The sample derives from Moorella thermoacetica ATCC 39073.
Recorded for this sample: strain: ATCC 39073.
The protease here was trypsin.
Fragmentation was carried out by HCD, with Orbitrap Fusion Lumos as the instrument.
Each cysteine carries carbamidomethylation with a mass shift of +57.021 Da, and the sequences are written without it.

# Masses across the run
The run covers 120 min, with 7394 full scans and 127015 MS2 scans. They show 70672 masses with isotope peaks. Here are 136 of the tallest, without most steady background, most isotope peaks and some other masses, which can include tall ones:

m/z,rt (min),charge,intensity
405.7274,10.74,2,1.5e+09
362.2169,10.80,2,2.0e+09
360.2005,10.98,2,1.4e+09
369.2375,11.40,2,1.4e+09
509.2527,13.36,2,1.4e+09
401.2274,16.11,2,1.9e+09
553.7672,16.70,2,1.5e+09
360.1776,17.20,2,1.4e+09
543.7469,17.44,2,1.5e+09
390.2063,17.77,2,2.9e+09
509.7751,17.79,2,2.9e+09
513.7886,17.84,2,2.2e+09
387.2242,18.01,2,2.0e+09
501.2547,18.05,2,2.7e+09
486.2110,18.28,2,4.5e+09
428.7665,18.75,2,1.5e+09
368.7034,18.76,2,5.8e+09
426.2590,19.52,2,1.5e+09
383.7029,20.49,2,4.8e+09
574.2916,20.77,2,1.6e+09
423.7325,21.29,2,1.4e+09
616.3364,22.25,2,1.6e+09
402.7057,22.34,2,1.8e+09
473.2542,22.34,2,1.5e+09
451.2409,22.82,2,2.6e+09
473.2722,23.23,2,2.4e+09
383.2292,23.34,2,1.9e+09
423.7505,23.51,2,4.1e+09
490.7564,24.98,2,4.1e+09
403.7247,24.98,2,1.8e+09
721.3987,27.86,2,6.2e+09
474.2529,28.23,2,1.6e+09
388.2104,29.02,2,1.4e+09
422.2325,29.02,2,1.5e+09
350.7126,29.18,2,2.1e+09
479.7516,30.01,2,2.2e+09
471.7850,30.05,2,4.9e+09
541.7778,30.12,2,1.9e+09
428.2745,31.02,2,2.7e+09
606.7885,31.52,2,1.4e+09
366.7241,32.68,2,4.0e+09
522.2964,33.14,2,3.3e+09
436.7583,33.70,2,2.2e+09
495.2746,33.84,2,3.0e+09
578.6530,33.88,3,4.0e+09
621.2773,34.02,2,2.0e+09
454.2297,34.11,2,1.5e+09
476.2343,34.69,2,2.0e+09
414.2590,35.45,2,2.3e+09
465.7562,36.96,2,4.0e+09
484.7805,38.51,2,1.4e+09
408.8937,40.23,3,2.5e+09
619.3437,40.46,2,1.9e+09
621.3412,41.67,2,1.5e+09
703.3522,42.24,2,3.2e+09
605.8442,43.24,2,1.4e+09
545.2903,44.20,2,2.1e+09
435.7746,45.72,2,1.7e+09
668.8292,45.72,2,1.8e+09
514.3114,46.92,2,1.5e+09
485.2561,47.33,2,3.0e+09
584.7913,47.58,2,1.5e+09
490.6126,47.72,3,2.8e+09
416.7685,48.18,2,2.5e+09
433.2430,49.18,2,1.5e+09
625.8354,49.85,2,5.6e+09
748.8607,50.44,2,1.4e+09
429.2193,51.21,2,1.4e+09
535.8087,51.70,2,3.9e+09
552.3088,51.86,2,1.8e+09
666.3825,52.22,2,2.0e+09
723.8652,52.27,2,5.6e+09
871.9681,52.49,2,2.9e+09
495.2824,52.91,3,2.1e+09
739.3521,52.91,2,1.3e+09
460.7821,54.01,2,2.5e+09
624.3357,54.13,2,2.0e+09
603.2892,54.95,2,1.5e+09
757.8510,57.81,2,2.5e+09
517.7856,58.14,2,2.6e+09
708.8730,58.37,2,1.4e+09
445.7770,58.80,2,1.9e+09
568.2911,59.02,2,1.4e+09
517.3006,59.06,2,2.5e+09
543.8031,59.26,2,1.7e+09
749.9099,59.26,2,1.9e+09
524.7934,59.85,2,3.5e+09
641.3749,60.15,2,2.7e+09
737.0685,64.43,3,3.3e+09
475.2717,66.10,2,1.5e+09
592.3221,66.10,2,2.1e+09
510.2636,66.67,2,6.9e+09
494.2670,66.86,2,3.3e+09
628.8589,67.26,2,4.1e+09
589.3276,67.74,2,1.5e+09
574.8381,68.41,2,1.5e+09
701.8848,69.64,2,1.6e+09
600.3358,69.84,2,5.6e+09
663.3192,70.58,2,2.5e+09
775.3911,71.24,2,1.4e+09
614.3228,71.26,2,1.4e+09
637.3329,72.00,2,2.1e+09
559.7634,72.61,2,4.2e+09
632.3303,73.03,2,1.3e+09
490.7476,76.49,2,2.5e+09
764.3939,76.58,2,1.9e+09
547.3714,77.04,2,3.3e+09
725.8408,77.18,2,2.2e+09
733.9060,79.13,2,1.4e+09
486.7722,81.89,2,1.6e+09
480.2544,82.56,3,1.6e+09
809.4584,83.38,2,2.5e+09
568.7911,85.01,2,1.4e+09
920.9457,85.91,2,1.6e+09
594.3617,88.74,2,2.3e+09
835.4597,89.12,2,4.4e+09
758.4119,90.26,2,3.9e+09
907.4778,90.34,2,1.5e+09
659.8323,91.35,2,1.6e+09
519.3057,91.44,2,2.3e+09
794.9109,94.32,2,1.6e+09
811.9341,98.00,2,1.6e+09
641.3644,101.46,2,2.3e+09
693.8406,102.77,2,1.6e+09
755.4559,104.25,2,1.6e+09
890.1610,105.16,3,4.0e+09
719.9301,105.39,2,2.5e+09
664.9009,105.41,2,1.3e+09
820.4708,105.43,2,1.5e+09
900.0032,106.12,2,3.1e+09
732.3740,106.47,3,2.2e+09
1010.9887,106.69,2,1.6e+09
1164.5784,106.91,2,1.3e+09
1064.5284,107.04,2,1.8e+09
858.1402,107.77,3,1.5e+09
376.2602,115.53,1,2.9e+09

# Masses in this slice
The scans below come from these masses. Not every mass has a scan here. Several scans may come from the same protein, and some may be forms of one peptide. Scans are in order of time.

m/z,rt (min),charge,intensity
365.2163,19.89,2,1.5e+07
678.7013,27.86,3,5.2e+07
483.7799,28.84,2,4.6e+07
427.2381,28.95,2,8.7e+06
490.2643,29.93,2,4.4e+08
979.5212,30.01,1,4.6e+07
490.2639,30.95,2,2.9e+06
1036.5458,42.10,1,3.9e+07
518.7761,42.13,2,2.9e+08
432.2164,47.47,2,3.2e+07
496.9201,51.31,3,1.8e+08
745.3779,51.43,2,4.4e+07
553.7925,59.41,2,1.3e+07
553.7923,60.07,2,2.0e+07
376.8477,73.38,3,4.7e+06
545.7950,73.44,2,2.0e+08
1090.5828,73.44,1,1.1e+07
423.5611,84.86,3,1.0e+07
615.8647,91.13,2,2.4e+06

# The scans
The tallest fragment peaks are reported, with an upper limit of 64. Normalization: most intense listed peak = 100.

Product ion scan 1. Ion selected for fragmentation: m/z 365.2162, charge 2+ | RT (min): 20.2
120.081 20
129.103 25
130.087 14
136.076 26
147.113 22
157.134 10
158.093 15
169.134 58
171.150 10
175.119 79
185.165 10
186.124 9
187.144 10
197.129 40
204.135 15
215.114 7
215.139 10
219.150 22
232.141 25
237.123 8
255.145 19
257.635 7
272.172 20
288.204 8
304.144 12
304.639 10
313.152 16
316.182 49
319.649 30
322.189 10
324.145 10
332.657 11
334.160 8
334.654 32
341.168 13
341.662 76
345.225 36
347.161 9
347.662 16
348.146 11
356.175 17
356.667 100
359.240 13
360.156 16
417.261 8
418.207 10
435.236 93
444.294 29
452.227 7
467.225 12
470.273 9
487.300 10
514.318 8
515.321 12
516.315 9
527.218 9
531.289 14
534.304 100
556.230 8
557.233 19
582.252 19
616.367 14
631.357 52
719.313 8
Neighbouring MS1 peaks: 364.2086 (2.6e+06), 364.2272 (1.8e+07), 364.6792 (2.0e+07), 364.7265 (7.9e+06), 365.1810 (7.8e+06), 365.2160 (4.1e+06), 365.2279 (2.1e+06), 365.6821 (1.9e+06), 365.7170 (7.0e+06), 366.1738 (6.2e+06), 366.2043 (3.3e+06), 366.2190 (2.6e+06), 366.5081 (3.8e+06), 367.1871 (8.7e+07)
Top candidate: EGVVIGR - 0.70 or something else - 0.30
From: Large ribosomal subunit protein bL19 (rplS, Q2RJV3), if the peptide is right
What each peak is:
* 175.119 = y1
* 345.225 = y3
* 444.294 = y4
* 232.141 = y2
* 158.093 = y1-NH3
* 215.114 = y2-NH3

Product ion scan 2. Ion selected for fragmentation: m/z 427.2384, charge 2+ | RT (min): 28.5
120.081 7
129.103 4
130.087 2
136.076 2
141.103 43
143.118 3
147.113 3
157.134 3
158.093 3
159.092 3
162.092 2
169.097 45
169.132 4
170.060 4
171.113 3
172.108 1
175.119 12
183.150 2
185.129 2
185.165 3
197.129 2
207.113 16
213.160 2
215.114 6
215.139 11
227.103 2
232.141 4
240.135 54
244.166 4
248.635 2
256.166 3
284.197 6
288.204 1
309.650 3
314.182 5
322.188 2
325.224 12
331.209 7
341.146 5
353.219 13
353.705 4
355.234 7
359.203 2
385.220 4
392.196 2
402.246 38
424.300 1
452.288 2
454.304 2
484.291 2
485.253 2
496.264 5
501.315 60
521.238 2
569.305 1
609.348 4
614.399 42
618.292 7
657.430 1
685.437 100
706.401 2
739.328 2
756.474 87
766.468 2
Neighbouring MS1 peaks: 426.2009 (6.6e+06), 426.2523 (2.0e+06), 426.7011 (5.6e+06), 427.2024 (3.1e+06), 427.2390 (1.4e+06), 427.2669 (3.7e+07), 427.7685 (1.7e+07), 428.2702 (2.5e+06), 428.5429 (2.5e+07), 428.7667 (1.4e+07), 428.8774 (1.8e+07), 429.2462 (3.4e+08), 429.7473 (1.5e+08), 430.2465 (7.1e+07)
Top candidate: FPLHSPR - 0.70 or something else - 0.30
From: Large ribosomal subunit protein bL19 (rplS, Q2RJV3), if the peptide is right
What each peak is:
* 175.119 = y1
* 120.081 = imm(F)
* 496.264 = y4
* 609.348 = y5
* 353.705 = y6(2+)
* 158.093 = y1-NH3
* 248.635 = y4(2+)
* 706.401 = y6
* 359.203 = y3

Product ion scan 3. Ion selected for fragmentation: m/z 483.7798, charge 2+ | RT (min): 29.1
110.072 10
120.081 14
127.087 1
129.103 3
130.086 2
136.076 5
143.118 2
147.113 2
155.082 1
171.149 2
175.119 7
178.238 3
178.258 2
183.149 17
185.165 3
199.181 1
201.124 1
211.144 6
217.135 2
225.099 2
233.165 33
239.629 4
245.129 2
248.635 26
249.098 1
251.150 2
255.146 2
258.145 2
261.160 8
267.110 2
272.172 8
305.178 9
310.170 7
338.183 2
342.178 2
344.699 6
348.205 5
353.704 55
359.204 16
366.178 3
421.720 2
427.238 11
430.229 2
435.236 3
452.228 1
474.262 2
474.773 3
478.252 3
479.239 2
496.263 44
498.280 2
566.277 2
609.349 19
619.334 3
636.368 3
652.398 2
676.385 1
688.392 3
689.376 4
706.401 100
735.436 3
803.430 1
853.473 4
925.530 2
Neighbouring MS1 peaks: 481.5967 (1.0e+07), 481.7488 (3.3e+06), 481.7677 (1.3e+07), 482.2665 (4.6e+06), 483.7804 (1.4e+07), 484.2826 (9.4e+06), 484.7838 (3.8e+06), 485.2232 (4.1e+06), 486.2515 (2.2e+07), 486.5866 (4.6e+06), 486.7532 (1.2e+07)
Top candidate: IFPLHSPR - 0.99
From: Large ribosomal subunit protein bL19 (rplS, Q2RJV3)
What each peak is:
* 706.401 = y6
* 353.704 = y6(2+)
* 496.263 = y4
* 233.165 = a2
* 248.635 = y4(2+)
* 609.349 = y5
* 183.149 = int. PL-CO
* 359.204 = y3
* 120.081 = imm(F)
* 427.238 = y7(2+)
* 110.072 = imm(H)
* 305.178 = y5(2+)
* 272.172 = y2
* 261.160 = b2
* 175.119 = y1
* 344.699 = y6-H2O(2+)
* 211.144 = int. PL
* 348.205 = int. PLH
* 689.376 = y6-NH3
* 853.473 = y7
* 239.629 = y4-H2O(2+)
* 474.773 = prec-H2O(2+)
* 435.236 = int. PLHS
* 688.392 = y6-H2O
* 478.252 = y4-H2O
* 479.239 = y4-NH3
* 255.146 = y2-NH3
* 251.150 = int. LH
* 245.129 = int. FP
* 342.178 = y3-NH3
* 338.183 = int. LHS
* 225.099 = int. HS
* 217.135 = int. FP-CO

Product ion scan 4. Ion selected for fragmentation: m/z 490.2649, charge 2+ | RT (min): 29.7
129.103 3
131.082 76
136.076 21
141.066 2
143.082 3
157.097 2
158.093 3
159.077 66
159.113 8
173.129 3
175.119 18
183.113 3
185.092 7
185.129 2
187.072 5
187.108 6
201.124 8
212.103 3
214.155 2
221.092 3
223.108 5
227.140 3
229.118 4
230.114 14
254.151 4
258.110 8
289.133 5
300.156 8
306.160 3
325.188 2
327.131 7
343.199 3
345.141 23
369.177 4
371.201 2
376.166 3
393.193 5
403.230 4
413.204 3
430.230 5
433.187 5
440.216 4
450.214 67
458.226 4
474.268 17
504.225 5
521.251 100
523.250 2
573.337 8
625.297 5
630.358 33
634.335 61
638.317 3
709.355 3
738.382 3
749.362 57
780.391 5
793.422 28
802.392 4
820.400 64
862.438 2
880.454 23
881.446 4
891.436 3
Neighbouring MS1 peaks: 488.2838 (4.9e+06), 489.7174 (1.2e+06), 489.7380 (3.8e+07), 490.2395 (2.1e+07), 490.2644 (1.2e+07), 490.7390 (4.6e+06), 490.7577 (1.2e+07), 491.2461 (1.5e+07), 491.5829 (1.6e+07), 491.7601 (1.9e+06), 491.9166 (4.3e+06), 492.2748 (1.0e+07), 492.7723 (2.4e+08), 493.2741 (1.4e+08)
Top candidate: VSYGVAVER - 0.99
From: Large ribosomal subunit protein bL19 (rplS, Q2RJV3)
What each peak is:
* 630.358 = y6
* 793.422 = y7
* 880.454 = y8
* 136.076 = imm(Y)
* 175.119 = y1
* 474.268 = y4
* 159.113 = a2
* 573.337 = y5
* 187.108 = b2
* 403.230 = y3
* 158.093 = y1-NH3
* 862.438 = y8-H2O
Likely co-fragmented peptide: VTAAADFTGK [z=2] - b2 201.124, b4 343.199, y6 638.317, y7 709.355, y8 780.391

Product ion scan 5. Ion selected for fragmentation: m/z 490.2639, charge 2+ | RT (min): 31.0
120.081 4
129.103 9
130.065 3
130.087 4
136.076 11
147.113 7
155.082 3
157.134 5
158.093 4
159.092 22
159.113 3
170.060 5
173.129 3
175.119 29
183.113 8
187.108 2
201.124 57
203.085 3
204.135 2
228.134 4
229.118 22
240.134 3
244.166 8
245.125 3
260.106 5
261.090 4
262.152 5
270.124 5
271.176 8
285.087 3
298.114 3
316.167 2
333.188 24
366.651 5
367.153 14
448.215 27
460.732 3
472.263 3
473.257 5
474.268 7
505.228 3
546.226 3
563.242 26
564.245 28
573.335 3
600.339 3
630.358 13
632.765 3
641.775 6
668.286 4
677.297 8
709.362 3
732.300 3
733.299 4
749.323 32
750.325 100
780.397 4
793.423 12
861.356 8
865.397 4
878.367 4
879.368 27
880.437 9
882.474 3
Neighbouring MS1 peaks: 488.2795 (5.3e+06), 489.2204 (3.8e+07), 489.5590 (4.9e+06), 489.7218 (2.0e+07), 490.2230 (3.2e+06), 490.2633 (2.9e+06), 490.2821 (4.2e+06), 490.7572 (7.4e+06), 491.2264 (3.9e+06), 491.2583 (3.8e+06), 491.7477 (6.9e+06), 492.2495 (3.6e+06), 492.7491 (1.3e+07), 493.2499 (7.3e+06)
The same precursor as scan 4. The peaks in common include scan 4's b2, y1, y4, y5, y6 and y7.
Top candidate: VSYGVAVER - 0.90
From: Large ribosomal subunit protein bL19 (rplS, Q2RJV3)
What each peak is:
* 175.119 = y1
* 630.358 = y6
* 793.423 = y7
* 136.076 = imm(Y)
* 474.268 = y4
* 158.093 = y1-NH3
* 573.335 = y5
* 159.113 = a2
* 187.108 = b2
Likely co-fragmented peptide: VEWDDASR [z=2] - b2 229.118, y2 262.152, y3 333.188, y4 448.215, y5 563.242, y6 749.323, y7 878.367

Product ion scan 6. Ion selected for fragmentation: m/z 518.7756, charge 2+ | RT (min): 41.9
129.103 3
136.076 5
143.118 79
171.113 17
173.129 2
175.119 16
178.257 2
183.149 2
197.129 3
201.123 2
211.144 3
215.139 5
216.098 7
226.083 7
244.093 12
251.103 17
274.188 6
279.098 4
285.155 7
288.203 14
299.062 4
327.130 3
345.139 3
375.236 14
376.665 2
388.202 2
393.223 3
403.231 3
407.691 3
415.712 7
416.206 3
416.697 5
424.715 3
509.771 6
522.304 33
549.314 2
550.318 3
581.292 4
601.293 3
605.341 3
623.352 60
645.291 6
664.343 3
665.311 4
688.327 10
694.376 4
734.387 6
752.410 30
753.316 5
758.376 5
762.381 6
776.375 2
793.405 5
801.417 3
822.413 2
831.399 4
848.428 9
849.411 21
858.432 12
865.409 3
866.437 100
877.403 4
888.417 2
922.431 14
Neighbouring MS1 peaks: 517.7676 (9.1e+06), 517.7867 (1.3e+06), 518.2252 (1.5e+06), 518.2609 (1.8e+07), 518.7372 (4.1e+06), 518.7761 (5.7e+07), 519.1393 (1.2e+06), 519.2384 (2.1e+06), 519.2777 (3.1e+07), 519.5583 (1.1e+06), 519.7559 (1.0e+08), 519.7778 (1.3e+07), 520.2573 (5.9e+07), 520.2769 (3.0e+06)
Top candidate: GINETFTVR - 0.99
From: Large ribosomal subunit protein bL19 (rplS, Q2RJV3)
What each peak is:
* 866.437 = y7
* 143.118 = a2
* 623.352 = y5
* 522.304 = y4
* 849.411 = y7-NH3
* 171.113 = b2
* 175.119 = y1
* 375.236 = y3
* 244.093 = int. NE
* 848.428 = y7-H2O
* 285.155 = b3
* 216.098 = int. NE-CO
* 226.083 = int. NE-H2O
* 645.291 = b6-NH3
* 734.387 = y6-H2O
* 274.188 = y2
* 509.771 = prec-H2O(2+)
* 605.341 = y5-H2O
* 327.130 = int. NET-H2O
* 424.715 = y7-H2O(2+)
* 345.139 = int. NET
* 201.123 = int. TV
* 173.129 = int. TV-CO

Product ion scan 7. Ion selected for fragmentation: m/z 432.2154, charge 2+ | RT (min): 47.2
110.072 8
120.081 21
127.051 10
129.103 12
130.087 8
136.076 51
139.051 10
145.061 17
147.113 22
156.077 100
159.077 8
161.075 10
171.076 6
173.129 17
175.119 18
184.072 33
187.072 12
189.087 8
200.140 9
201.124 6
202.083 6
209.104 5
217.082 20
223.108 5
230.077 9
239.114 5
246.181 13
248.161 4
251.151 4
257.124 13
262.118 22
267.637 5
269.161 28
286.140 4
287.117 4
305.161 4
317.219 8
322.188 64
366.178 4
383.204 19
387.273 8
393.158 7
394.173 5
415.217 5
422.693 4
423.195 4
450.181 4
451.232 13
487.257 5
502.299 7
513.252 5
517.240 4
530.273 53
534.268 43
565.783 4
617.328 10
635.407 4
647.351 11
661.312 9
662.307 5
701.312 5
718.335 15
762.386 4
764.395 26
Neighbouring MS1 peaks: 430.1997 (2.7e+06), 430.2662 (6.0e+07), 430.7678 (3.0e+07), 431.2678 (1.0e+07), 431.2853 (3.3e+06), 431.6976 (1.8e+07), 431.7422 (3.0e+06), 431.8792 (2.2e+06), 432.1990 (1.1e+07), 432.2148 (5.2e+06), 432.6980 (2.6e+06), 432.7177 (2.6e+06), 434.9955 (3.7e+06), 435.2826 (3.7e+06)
Top candidate: TDIPDFR - 0.99
From: Large ribosomal subunit protein bL19 (rplS, Q2RJV3)
What each peak is:
* 322.188 = y2
* 534.268 = y4
* 120.081 = imm(F)
* 217.082 = b2
* 175.119 = y1
* 647.351 = y5
* 189.087 = a2
* 267.637 = y4(2+)
* 517.240 = y4-NH3
* 762.386 = y6
* 305.161 = y2-NH3

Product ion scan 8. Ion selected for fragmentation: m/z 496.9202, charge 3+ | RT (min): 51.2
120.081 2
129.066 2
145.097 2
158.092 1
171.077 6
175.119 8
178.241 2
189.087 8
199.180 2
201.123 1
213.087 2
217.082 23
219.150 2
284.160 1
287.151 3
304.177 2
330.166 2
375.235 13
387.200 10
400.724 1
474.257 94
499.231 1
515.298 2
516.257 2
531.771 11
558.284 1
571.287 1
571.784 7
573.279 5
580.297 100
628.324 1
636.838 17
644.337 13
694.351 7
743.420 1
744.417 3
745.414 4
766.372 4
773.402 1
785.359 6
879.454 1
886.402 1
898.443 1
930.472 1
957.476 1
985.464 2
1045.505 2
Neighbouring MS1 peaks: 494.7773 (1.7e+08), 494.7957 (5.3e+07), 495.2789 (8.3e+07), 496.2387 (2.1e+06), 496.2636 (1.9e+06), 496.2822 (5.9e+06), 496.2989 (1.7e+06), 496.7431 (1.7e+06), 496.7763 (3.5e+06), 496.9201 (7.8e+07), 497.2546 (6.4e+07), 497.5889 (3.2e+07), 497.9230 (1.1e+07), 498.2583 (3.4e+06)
Against scan 7, this peptide measures about 625.32 Da heavier. Recurring here: scan 7's b2 and y1. Moved by the same mass, divided by the ion's charge: scan 7's y4(2+) to 580.297 (y10(2+) here).
Top candidate: TDIPDFRPGDTVR - 0.99
From: Large ribosomal subunit protein bL19 (rplS, Q2RJV3)
What each peak is:
* 580.297 = y10(2+)
* 474.257 = y8(2+)
* 217.082 = b2
* 636.838 = y11(2+)
* 644.337 = y6
* 375.235 = y3
* 531.771 = y9(2+)
* 387.200 = y10(3+)
* 189.087 = a2
* 175.119 = y1
* 571.784 = y10-NH3(2+)
* 694.351 = y12(2+)
* 330.166 = b3
* 120.081 = imm(F)
* 516.257 = int. PDFR
* 213.087 = int. PD
* 1045.505 = y9-NH3
* 304.177 = int. FR
* 400.724 = y7(2+)
* 201.123 = int. TV
* 571.287 = y10-H2O(2+)
* 930.472 = y8-NH3
* 158.092 = y1-NH3
* 628.324 = y11-NH3(2+)

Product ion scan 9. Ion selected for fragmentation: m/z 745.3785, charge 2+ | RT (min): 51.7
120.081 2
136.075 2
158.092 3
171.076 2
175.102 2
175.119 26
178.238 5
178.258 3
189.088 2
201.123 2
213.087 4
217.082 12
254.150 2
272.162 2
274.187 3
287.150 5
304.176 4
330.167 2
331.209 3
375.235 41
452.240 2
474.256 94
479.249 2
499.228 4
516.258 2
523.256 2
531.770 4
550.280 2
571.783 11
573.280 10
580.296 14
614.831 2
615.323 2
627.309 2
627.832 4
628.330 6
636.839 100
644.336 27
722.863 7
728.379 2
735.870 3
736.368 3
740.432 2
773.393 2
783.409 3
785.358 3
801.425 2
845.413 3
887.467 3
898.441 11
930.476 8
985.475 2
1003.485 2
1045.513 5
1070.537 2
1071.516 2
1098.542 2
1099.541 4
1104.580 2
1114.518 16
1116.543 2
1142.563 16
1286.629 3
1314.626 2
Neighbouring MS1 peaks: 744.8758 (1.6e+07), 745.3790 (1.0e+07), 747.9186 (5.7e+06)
Top candidate: TDIPDFRPGDTVR via the M+1 peak - 0.99
From: Large ribosomal subunit protein bL19 (rplS, Q2RJV3)
What each peak is:
* 636.839 = y11(2+)
* 474.256 = y8(2+)
* 375.235 = y3
* 644.336 = y6
* 175.119 = y1
* 1114.518 = b10
* 1142.563 = y10-NH3
* 580.296 = y10(2+)
* 217.082 = b2
* 571.783 = y10-NH3(2+)
* 930.476 = y8-NH3
* 628.330 = y11-NH3(2+)
* 1045.513 = y9-NH3
* 627.832 = y11-H2O(2+)
* 531.770 = y9(2+)
* 213.087 = int. PD
* 304.176 = int. FR
* 736.368 = prec-NH3(2+)
* 845.413 = b7
* 274.187 = y2
* 158.092 = y1-NH3
* 735.870 = prec-H2O(2+)
* 783.409 = y7-NH3
* 201.123 = int. TV
* 1314.626 = b12
* 516.258 = int. PDFR
* 627.309 = y6-NH3
* 189.088 = a2
* 120.081 = imm(F)
* 330.167 = b3
* 523.256 = y9-NH3(2+)

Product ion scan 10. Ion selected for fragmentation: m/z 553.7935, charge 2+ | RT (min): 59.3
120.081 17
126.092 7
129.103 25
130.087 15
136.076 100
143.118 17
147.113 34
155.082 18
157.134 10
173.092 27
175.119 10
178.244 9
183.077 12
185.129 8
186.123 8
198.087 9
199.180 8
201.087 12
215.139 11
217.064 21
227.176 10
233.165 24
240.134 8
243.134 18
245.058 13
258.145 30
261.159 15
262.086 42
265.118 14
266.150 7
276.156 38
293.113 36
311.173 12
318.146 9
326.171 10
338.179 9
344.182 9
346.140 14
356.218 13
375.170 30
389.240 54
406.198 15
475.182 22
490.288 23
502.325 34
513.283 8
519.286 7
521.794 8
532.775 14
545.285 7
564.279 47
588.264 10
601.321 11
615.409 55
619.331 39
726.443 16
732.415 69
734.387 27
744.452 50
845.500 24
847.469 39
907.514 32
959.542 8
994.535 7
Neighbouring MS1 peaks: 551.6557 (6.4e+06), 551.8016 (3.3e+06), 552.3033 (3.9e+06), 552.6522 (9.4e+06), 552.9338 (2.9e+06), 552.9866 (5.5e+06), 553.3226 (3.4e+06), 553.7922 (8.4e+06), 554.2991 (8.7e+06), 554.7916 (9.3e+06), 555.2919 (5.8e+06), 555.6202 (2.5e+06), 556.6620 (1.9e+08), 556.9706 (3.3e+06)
Top candidate: M[Oxidation]NIIETLEK - 0.99
From: Large ribosomal subunit protein bL19 (rplS, Q2RJV3)
What each peak is:
* 732.415 = y6
* 389.240 = y3
* 262.086 = b2
* 619.331 = y5
* 276.156 = y2
* 147.113 = y1
* 375.170 = b3
* 258.145 = y2-H2O
* 129.103 = y1-H2O
* 845.500 = y7
* 490.288 = y4
* 130.087 = y1-NH3
* 245.058 = b2-NH3
* 356.218 = int. IIE
* 311.173 = b3-CH4SO
* 601.321 = y5-H2O
* 326.171 = int. IET-H2O
* 198.087 = b2-CH4SO
* 344.182 = int. IET
* 959.542 = y8
* 521.794 = prec-CH4SO(2+)
* 545.285 = prec-NH3(2+)
Likely co-fragmented peptide: EAYELIIEK [z=2] - b2 201.087, y4 502.325, y5 615.409, y6 744.452, y7 907.514

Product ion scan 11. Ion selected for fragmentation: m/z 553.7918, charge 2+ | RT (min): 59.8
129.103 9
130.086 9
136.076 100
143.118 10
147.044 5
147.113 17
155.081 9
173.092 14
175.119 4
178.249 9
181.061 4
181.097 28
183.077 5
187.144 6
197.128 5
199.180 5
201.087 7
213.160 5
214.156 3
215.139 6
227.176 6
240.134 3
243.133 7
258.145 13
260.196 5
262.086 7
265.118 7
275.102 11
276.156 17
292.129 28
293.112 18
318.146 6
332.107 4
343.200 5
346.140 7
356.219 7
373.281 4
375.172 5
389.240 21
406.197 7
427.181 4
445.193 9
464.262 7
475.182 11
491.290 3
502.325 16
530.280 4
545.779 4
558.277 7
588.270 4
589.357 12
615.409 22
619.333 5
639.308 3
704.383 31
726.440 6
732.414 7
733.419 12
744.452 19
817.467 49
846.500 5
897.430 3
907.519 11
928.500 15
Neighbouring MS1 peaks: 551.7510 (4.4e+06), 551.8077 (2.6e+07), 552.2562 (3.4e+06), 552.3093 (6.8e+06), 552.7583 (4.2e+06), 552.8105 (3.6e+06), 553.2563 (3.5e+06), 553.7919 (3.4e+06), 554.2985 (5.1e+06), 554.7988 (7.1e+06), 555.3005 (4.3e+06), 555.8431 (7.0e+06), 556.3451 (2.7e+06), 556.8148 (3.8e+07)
The same precursor as scan 10. Recurring here: scan 10's b2, b3, y1, y2, y3, y5 and y6.
Top candidate: M[Oxidation]NIIETLEK - 0.90
From: Large ribosomal subunit protein bL19 (rplS, Q2RJV3)
What each peak is:
* 389.240 = y3
* 147.113 = y1
* 276.156 = y2
* 258.145 = y2-H2O
* 129.103 = y1-H2O
* 130.086 = y1-NH3
* 262.086 = b2
* 732.414 = y6
* 619.333 = y5
* 375.172 = b3
Likely co-fragmented peptide: EAYELIIEK [z=2] - b2 201.087, y4 502.325, y5 615.409, y6 744.452, y7 907.519

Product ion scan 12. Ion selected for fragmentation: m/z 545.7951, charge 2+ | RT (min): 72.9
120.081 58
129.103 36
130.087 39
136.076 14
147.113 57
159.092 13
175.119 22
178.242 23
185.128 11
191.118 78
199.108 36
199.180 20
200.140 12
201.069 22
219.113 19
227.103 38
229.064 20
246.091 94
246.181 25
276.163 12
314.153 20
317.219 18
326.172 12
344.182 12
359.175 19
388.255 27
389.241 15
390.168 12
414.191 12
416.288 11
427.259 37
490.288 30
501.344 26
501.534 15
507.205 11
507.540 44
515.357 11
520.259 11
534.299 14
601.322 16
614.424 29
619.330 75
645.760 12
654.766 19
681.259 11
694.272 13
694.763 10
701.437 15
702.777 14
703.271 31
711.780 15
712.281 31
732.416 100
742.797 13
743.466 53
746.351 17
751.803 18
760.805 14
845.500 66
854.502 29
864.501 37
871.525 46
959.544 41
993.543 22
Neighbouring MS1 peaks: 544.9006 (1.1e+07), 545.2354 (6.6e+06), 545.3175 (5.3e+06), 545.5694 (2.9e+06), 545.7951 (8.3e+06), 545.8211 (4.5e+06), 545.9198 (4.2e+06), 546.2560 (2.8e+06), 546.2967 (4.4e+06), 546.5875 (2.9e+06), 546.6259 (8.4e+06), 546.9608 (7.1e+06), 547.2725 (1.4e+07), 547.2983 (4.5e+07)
Compared with scan 11, this peptide measures about 15.99 Da lighter. Shared peaks include scan 11's y1, y3, y5 and y6. Shifted by that mass: that scan's b2 to 246.091, b3 to 359.175.
Top candidate: MNIIETLEK - 0.99
From: Large ribosomal subunit protein bL19 (rplS, Q2RJV3)
What each peak is:
* 732.416 = y6
* 246.091 = b2
* 619.330 = y5
* 845.500 = y7
* 147.113 = y1
* 959.544 = y8
* 130.087 = y1-NH3
* 129.103 = y1-H2O
* 490.288 = y4
* 229.064 = b2-NH3
* 359.175 = b3
* 601.322 = y5-H2O
* 389.241 = y3
* 344.182 = int. IET
* 326.172 = int. IET-H2O
Likely co-fragmented peptide: AFQEILAAVK [z=2] - b2 219.113, y2 246.181, y3 317.219, y4 388.255, y5 501.344, y6 614.424, y7 743.466, y8 871.525

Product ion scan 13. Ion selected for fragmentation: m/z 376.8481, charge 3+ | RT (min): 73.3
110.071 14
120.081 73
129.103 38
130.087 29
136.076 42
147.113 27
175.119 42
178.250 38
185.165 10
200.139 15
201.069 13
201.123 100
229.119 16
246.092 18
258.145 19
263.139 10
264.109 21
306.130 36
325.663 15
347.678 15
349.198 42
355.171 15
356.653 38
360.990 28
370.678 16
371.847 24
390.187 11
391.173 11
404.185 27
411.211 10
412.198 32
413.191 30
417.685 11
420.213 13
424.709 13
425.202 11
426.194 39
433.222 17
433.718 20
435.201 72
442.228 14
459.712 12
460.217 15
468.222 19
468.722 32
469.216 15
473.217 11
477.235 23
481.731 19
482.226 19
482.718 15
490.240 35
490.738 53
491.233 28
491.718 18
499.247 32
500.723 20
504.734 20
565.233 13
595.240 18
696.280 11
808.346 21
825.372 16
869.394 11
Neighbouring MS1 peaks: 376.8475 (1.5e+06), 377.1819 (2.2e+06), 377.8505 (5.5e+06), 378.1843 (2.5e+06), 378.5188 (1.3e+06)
Top candidate: unassigned

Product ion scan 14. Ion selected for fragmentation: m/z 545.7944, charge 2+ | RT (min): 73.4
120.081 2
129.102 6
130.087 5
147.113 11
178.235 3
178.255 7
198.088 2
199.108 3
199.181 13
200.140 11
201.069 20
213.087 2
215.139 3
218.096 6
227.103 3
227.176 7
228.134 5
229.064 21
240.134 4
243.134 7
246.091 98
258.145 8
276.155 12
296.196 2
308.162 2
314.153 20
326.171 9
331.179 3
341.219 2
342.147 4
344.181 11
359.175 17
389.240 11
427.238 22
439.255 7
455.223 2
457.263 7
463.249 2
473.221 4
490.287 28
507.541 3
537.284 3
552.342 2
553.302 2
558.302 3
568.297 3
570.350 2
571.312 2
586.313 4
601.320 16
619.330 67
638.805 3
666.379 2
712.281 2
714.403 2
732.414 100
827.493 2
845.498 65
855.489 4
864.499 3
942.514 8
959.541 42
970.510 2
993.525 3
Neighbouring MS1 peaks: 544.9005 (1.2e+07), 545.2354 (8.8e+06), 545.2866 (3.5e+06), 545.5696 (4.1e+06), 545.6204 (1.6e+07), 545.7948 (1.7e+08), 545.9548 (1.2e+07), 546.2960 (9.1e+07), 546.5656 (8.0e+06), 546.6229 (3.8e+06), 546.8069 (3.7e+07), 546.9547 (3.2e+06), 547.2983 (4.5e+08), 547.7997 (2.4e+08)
The same precursor as scan 12 and at about the same time. Shared peaks include scan 12's b3, y1, y3, y4, y5, y6, y7 and y8.
Top candidate: MNIIETLEK - 0.99
From: Large ribosomal subunit protein bL19 (rplS, Q2RJV3)
What each peak is:
* 732.414 = y6
* 246.091 = b2
* 619.330 = y5
* 845.498 = y7
* 959.541 = y8
* 490.287 = y4
* 229.064 = b2-NH3
* 359.175 = b3
* 601.320 = y5-H2O
* 199.181 = int. II-CO
* 276.155 = y2
* 200.140 = int. NI-CO
* 389.240 = y3
* 344.181 = int. IET
* 147.113 = y1
* 326.171 = int. IET-H2O
* 258.145 = y2-H2O
* 942.514 = y8-NH3
* 243.134 = int. IE
* 227.176 = int. II
* 457.263 = int. IIET
* 129.102 = y1-H2O
* 218.096 = a2
* 130.087 = y1-NH3
* 228.134 = int. NI
* 342.147 = b3-NH3
* 473.221 = int. ETLE
* 215.139 = int. TL
* 331.179 = a3
* 537.284 = prec-NH3(2+)
* 714.403 = y6-H2O
* 341.219 = int. NII
* 827.493 = y7-H2O

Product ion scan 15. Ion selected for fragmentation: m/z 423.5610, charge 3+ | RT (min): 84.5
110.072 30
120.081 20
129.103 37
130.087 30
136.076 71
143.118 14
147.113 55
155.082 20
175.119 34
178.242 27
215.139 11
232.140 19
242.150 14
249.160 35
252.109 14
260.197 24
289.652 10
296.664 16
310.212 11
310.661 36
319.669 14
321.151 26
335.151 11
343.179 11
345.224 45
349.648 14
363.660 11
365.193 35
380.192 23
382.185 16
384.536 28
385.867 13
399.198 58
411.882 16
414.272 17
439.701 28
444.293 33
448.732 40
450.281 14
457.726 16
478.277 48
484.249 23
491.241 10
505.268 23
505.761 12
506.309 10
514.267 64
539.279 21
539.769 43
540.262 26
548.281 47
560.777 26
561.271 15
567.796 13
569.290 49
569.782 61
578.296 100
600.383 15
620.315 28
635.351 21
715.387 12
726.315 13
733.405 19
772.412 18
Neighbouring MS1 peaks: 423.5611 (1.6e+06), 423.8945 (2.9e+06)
Top candidate: IQIFEGVVIGR with a calcium ion in place of two protons (+37.947 Da) (unlocalised) - 0.90
From: Large ribosomal subunit protein bL19 (rplS, Q2RJV3)
What each peak is:
* 578.296 = y10(2+)
* 514.267 = y9(2+)
* 569.782 = y10-NH3(2+)
* 569.290 = y10-H2O(2+)
* 345.224 = y3
* 175.119 = y1
* 444.293 = y4
* 120.081 = imm(F)
* 232.140 = y2
* 457.726 = y8(2+)
* 600.383 = y6
* 242.150 = b2
* 726.315 = b6
* 385.867 = y10(3+)
* 343.179 = y9(3+)

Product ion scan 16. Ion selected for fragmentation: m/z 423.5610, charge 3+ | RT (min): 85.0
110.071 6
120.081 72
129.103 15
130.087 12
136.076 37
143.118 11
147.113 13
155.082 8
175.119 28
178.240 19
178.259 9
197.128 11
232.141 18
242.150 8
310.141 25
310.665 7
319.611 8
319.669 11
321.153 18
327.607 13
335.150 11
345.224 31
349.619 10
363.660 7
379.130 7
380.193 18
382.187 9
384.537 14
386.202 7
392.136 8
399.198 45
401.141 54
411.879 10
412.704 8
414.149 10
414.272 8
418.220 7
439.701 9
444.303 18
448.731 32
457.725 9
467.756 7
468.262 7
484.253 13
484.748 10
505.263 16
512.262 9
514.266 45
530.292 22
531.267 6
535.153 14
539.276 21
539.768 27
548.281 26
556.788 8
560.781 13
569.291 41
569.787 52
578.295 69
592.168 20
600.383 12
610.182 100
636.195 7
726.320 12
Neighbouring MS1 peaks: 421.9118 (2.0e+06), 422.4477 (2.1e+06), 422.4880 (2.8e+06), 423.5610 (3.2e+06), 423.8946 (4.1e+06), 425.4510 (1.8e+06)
Same precursor as scan 15. Shared peaks include scan 15's b6, y1, y2, y3, y6, y8(2+), y9(2+) and y10(2+).
Top candidate: IQIFEGVVIGR with a calcium ion in place of two protons (+37.947 Da) (unlocalised) - 0.90
From: Large ribosomal subunit protein bL19 (rplS, Q2RJV3)
What each peak is:
* 120.081 = imm(F)
* 578.295 = y10(2+)
* 569.787 = y10-NH3(2+)
* 514.266 = y9(2+)
* 569.291 = y10-H2O(2+)
* 345.224 = y3
* 175.119 = y1
* 232.141 = y2
* 505.263 = y9-H2O(2+)
* 726.320 = b6
* 600.383 = y6
* 457.725 = y8(2+)
* 242.150 = b2

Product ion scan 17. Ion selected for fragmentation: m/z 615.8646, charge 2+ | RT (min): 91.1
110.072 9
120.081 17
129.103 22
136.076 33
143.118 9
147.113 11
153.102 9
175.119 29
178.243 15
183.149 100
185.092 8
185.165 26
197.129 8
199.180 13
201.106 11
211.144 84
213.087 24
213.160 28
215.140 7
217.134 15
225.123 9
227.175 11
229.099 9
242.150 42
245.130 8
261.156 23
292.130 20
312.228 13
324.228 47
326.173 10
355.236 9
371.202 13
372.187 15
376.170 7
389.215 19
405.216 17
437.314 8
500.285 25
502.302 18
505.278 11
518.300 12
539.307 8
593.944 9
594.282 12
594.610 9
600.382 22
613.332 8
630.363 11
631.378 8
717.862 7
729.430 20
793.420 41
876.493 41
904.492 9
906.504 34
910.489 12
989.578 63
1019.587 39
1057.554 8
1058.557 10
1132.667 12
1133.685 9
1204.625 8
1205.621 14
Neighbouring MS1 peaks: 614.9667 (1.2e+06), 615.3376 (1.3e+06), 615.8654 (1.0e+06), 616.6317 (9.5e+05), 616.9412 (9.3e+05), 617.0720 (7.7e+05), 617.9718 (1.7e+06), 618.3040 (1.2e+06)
Relative to scan 15, this peptide measures about 37.95 Da lighter. The peaks in common include scan 15's b2, y1 and y6.
Top candidate: IQIFEGVVIGR - 0.99
From: Large ribosomal subunit protein bL19 (rplS, Q2RJV3)
What each peak is:
* 989.578 = y9
* 242.150 = b2
* 876.493 = y8
* 175.119 = y1
* 600.382 = y6
* 729.430 = y7
* 502.302 = b4
* 120.081 = imm(F)
* 225.123 = b2-NH3
* 355.236 = b3
* 613.332 = b5-H2O
Likely co-fragmented peptide: IVVVPMFFSNGLHVQR [z=3] - b2 213.160, b3 312.228, y4 539.307, y8 910.489, y9 1057.554, y10 1204.625

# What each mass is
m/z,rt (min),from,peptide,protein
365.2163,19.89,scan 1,EGVVIGR (uncertain),"rplS, if the peptide is right"
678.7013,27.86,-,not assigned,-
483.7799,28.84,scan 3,IFPLHSPR,rplS
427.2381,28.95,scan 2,FPLHSPR (uncertain),"rplS, if the peptide is right"
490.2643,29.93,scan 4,VSYGVAVER,rplS
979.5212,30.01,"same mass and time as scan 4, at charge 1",VSYGVAVER,rplS
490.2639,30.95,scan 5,VSYGVAVER,rplS
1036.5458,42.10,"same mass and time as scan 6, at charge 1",GINETFTVR,rplS
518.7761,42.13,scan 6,GINETFTVR,rplS
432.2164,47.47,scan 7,TDIPDFR,rplS
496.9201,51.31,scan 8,TDIPDFRPGDTVR,rplS
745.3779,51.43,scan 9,TDIPDFRPGDTVR via the M+1 peak,rplS
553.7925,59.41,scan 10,M[Oxidation]NIIETLEK,rplS
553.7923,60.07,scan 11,M[Oxidation]NIIETLEK,rplS
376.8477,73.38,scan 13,not assigned,-
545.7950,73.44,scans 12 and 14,MNIIETLEK,rplS
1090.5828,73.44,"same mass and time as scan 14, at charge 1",MNIIETLEK,rplS
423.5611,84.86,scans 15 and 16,IQIFEGVVIGR + a calcium ion in place of two protons (+37.947 Da) (site open),rplS
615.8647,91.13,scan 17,IQIFEGVVIGR,rplS

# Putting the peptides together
- Scans 3, 4, 5, 6, 7, 8, 9, 10, 11, 12, 14, 15, 16 and 17: 7 peptides of Large ribosomal subunit protein bL19 (rplS, Q2RJV3). These scans cover residues 1-9, 14-26, 39-49, 53-61 and 63-79 of its 113 residues. Scans 1 and 2 may belong here too.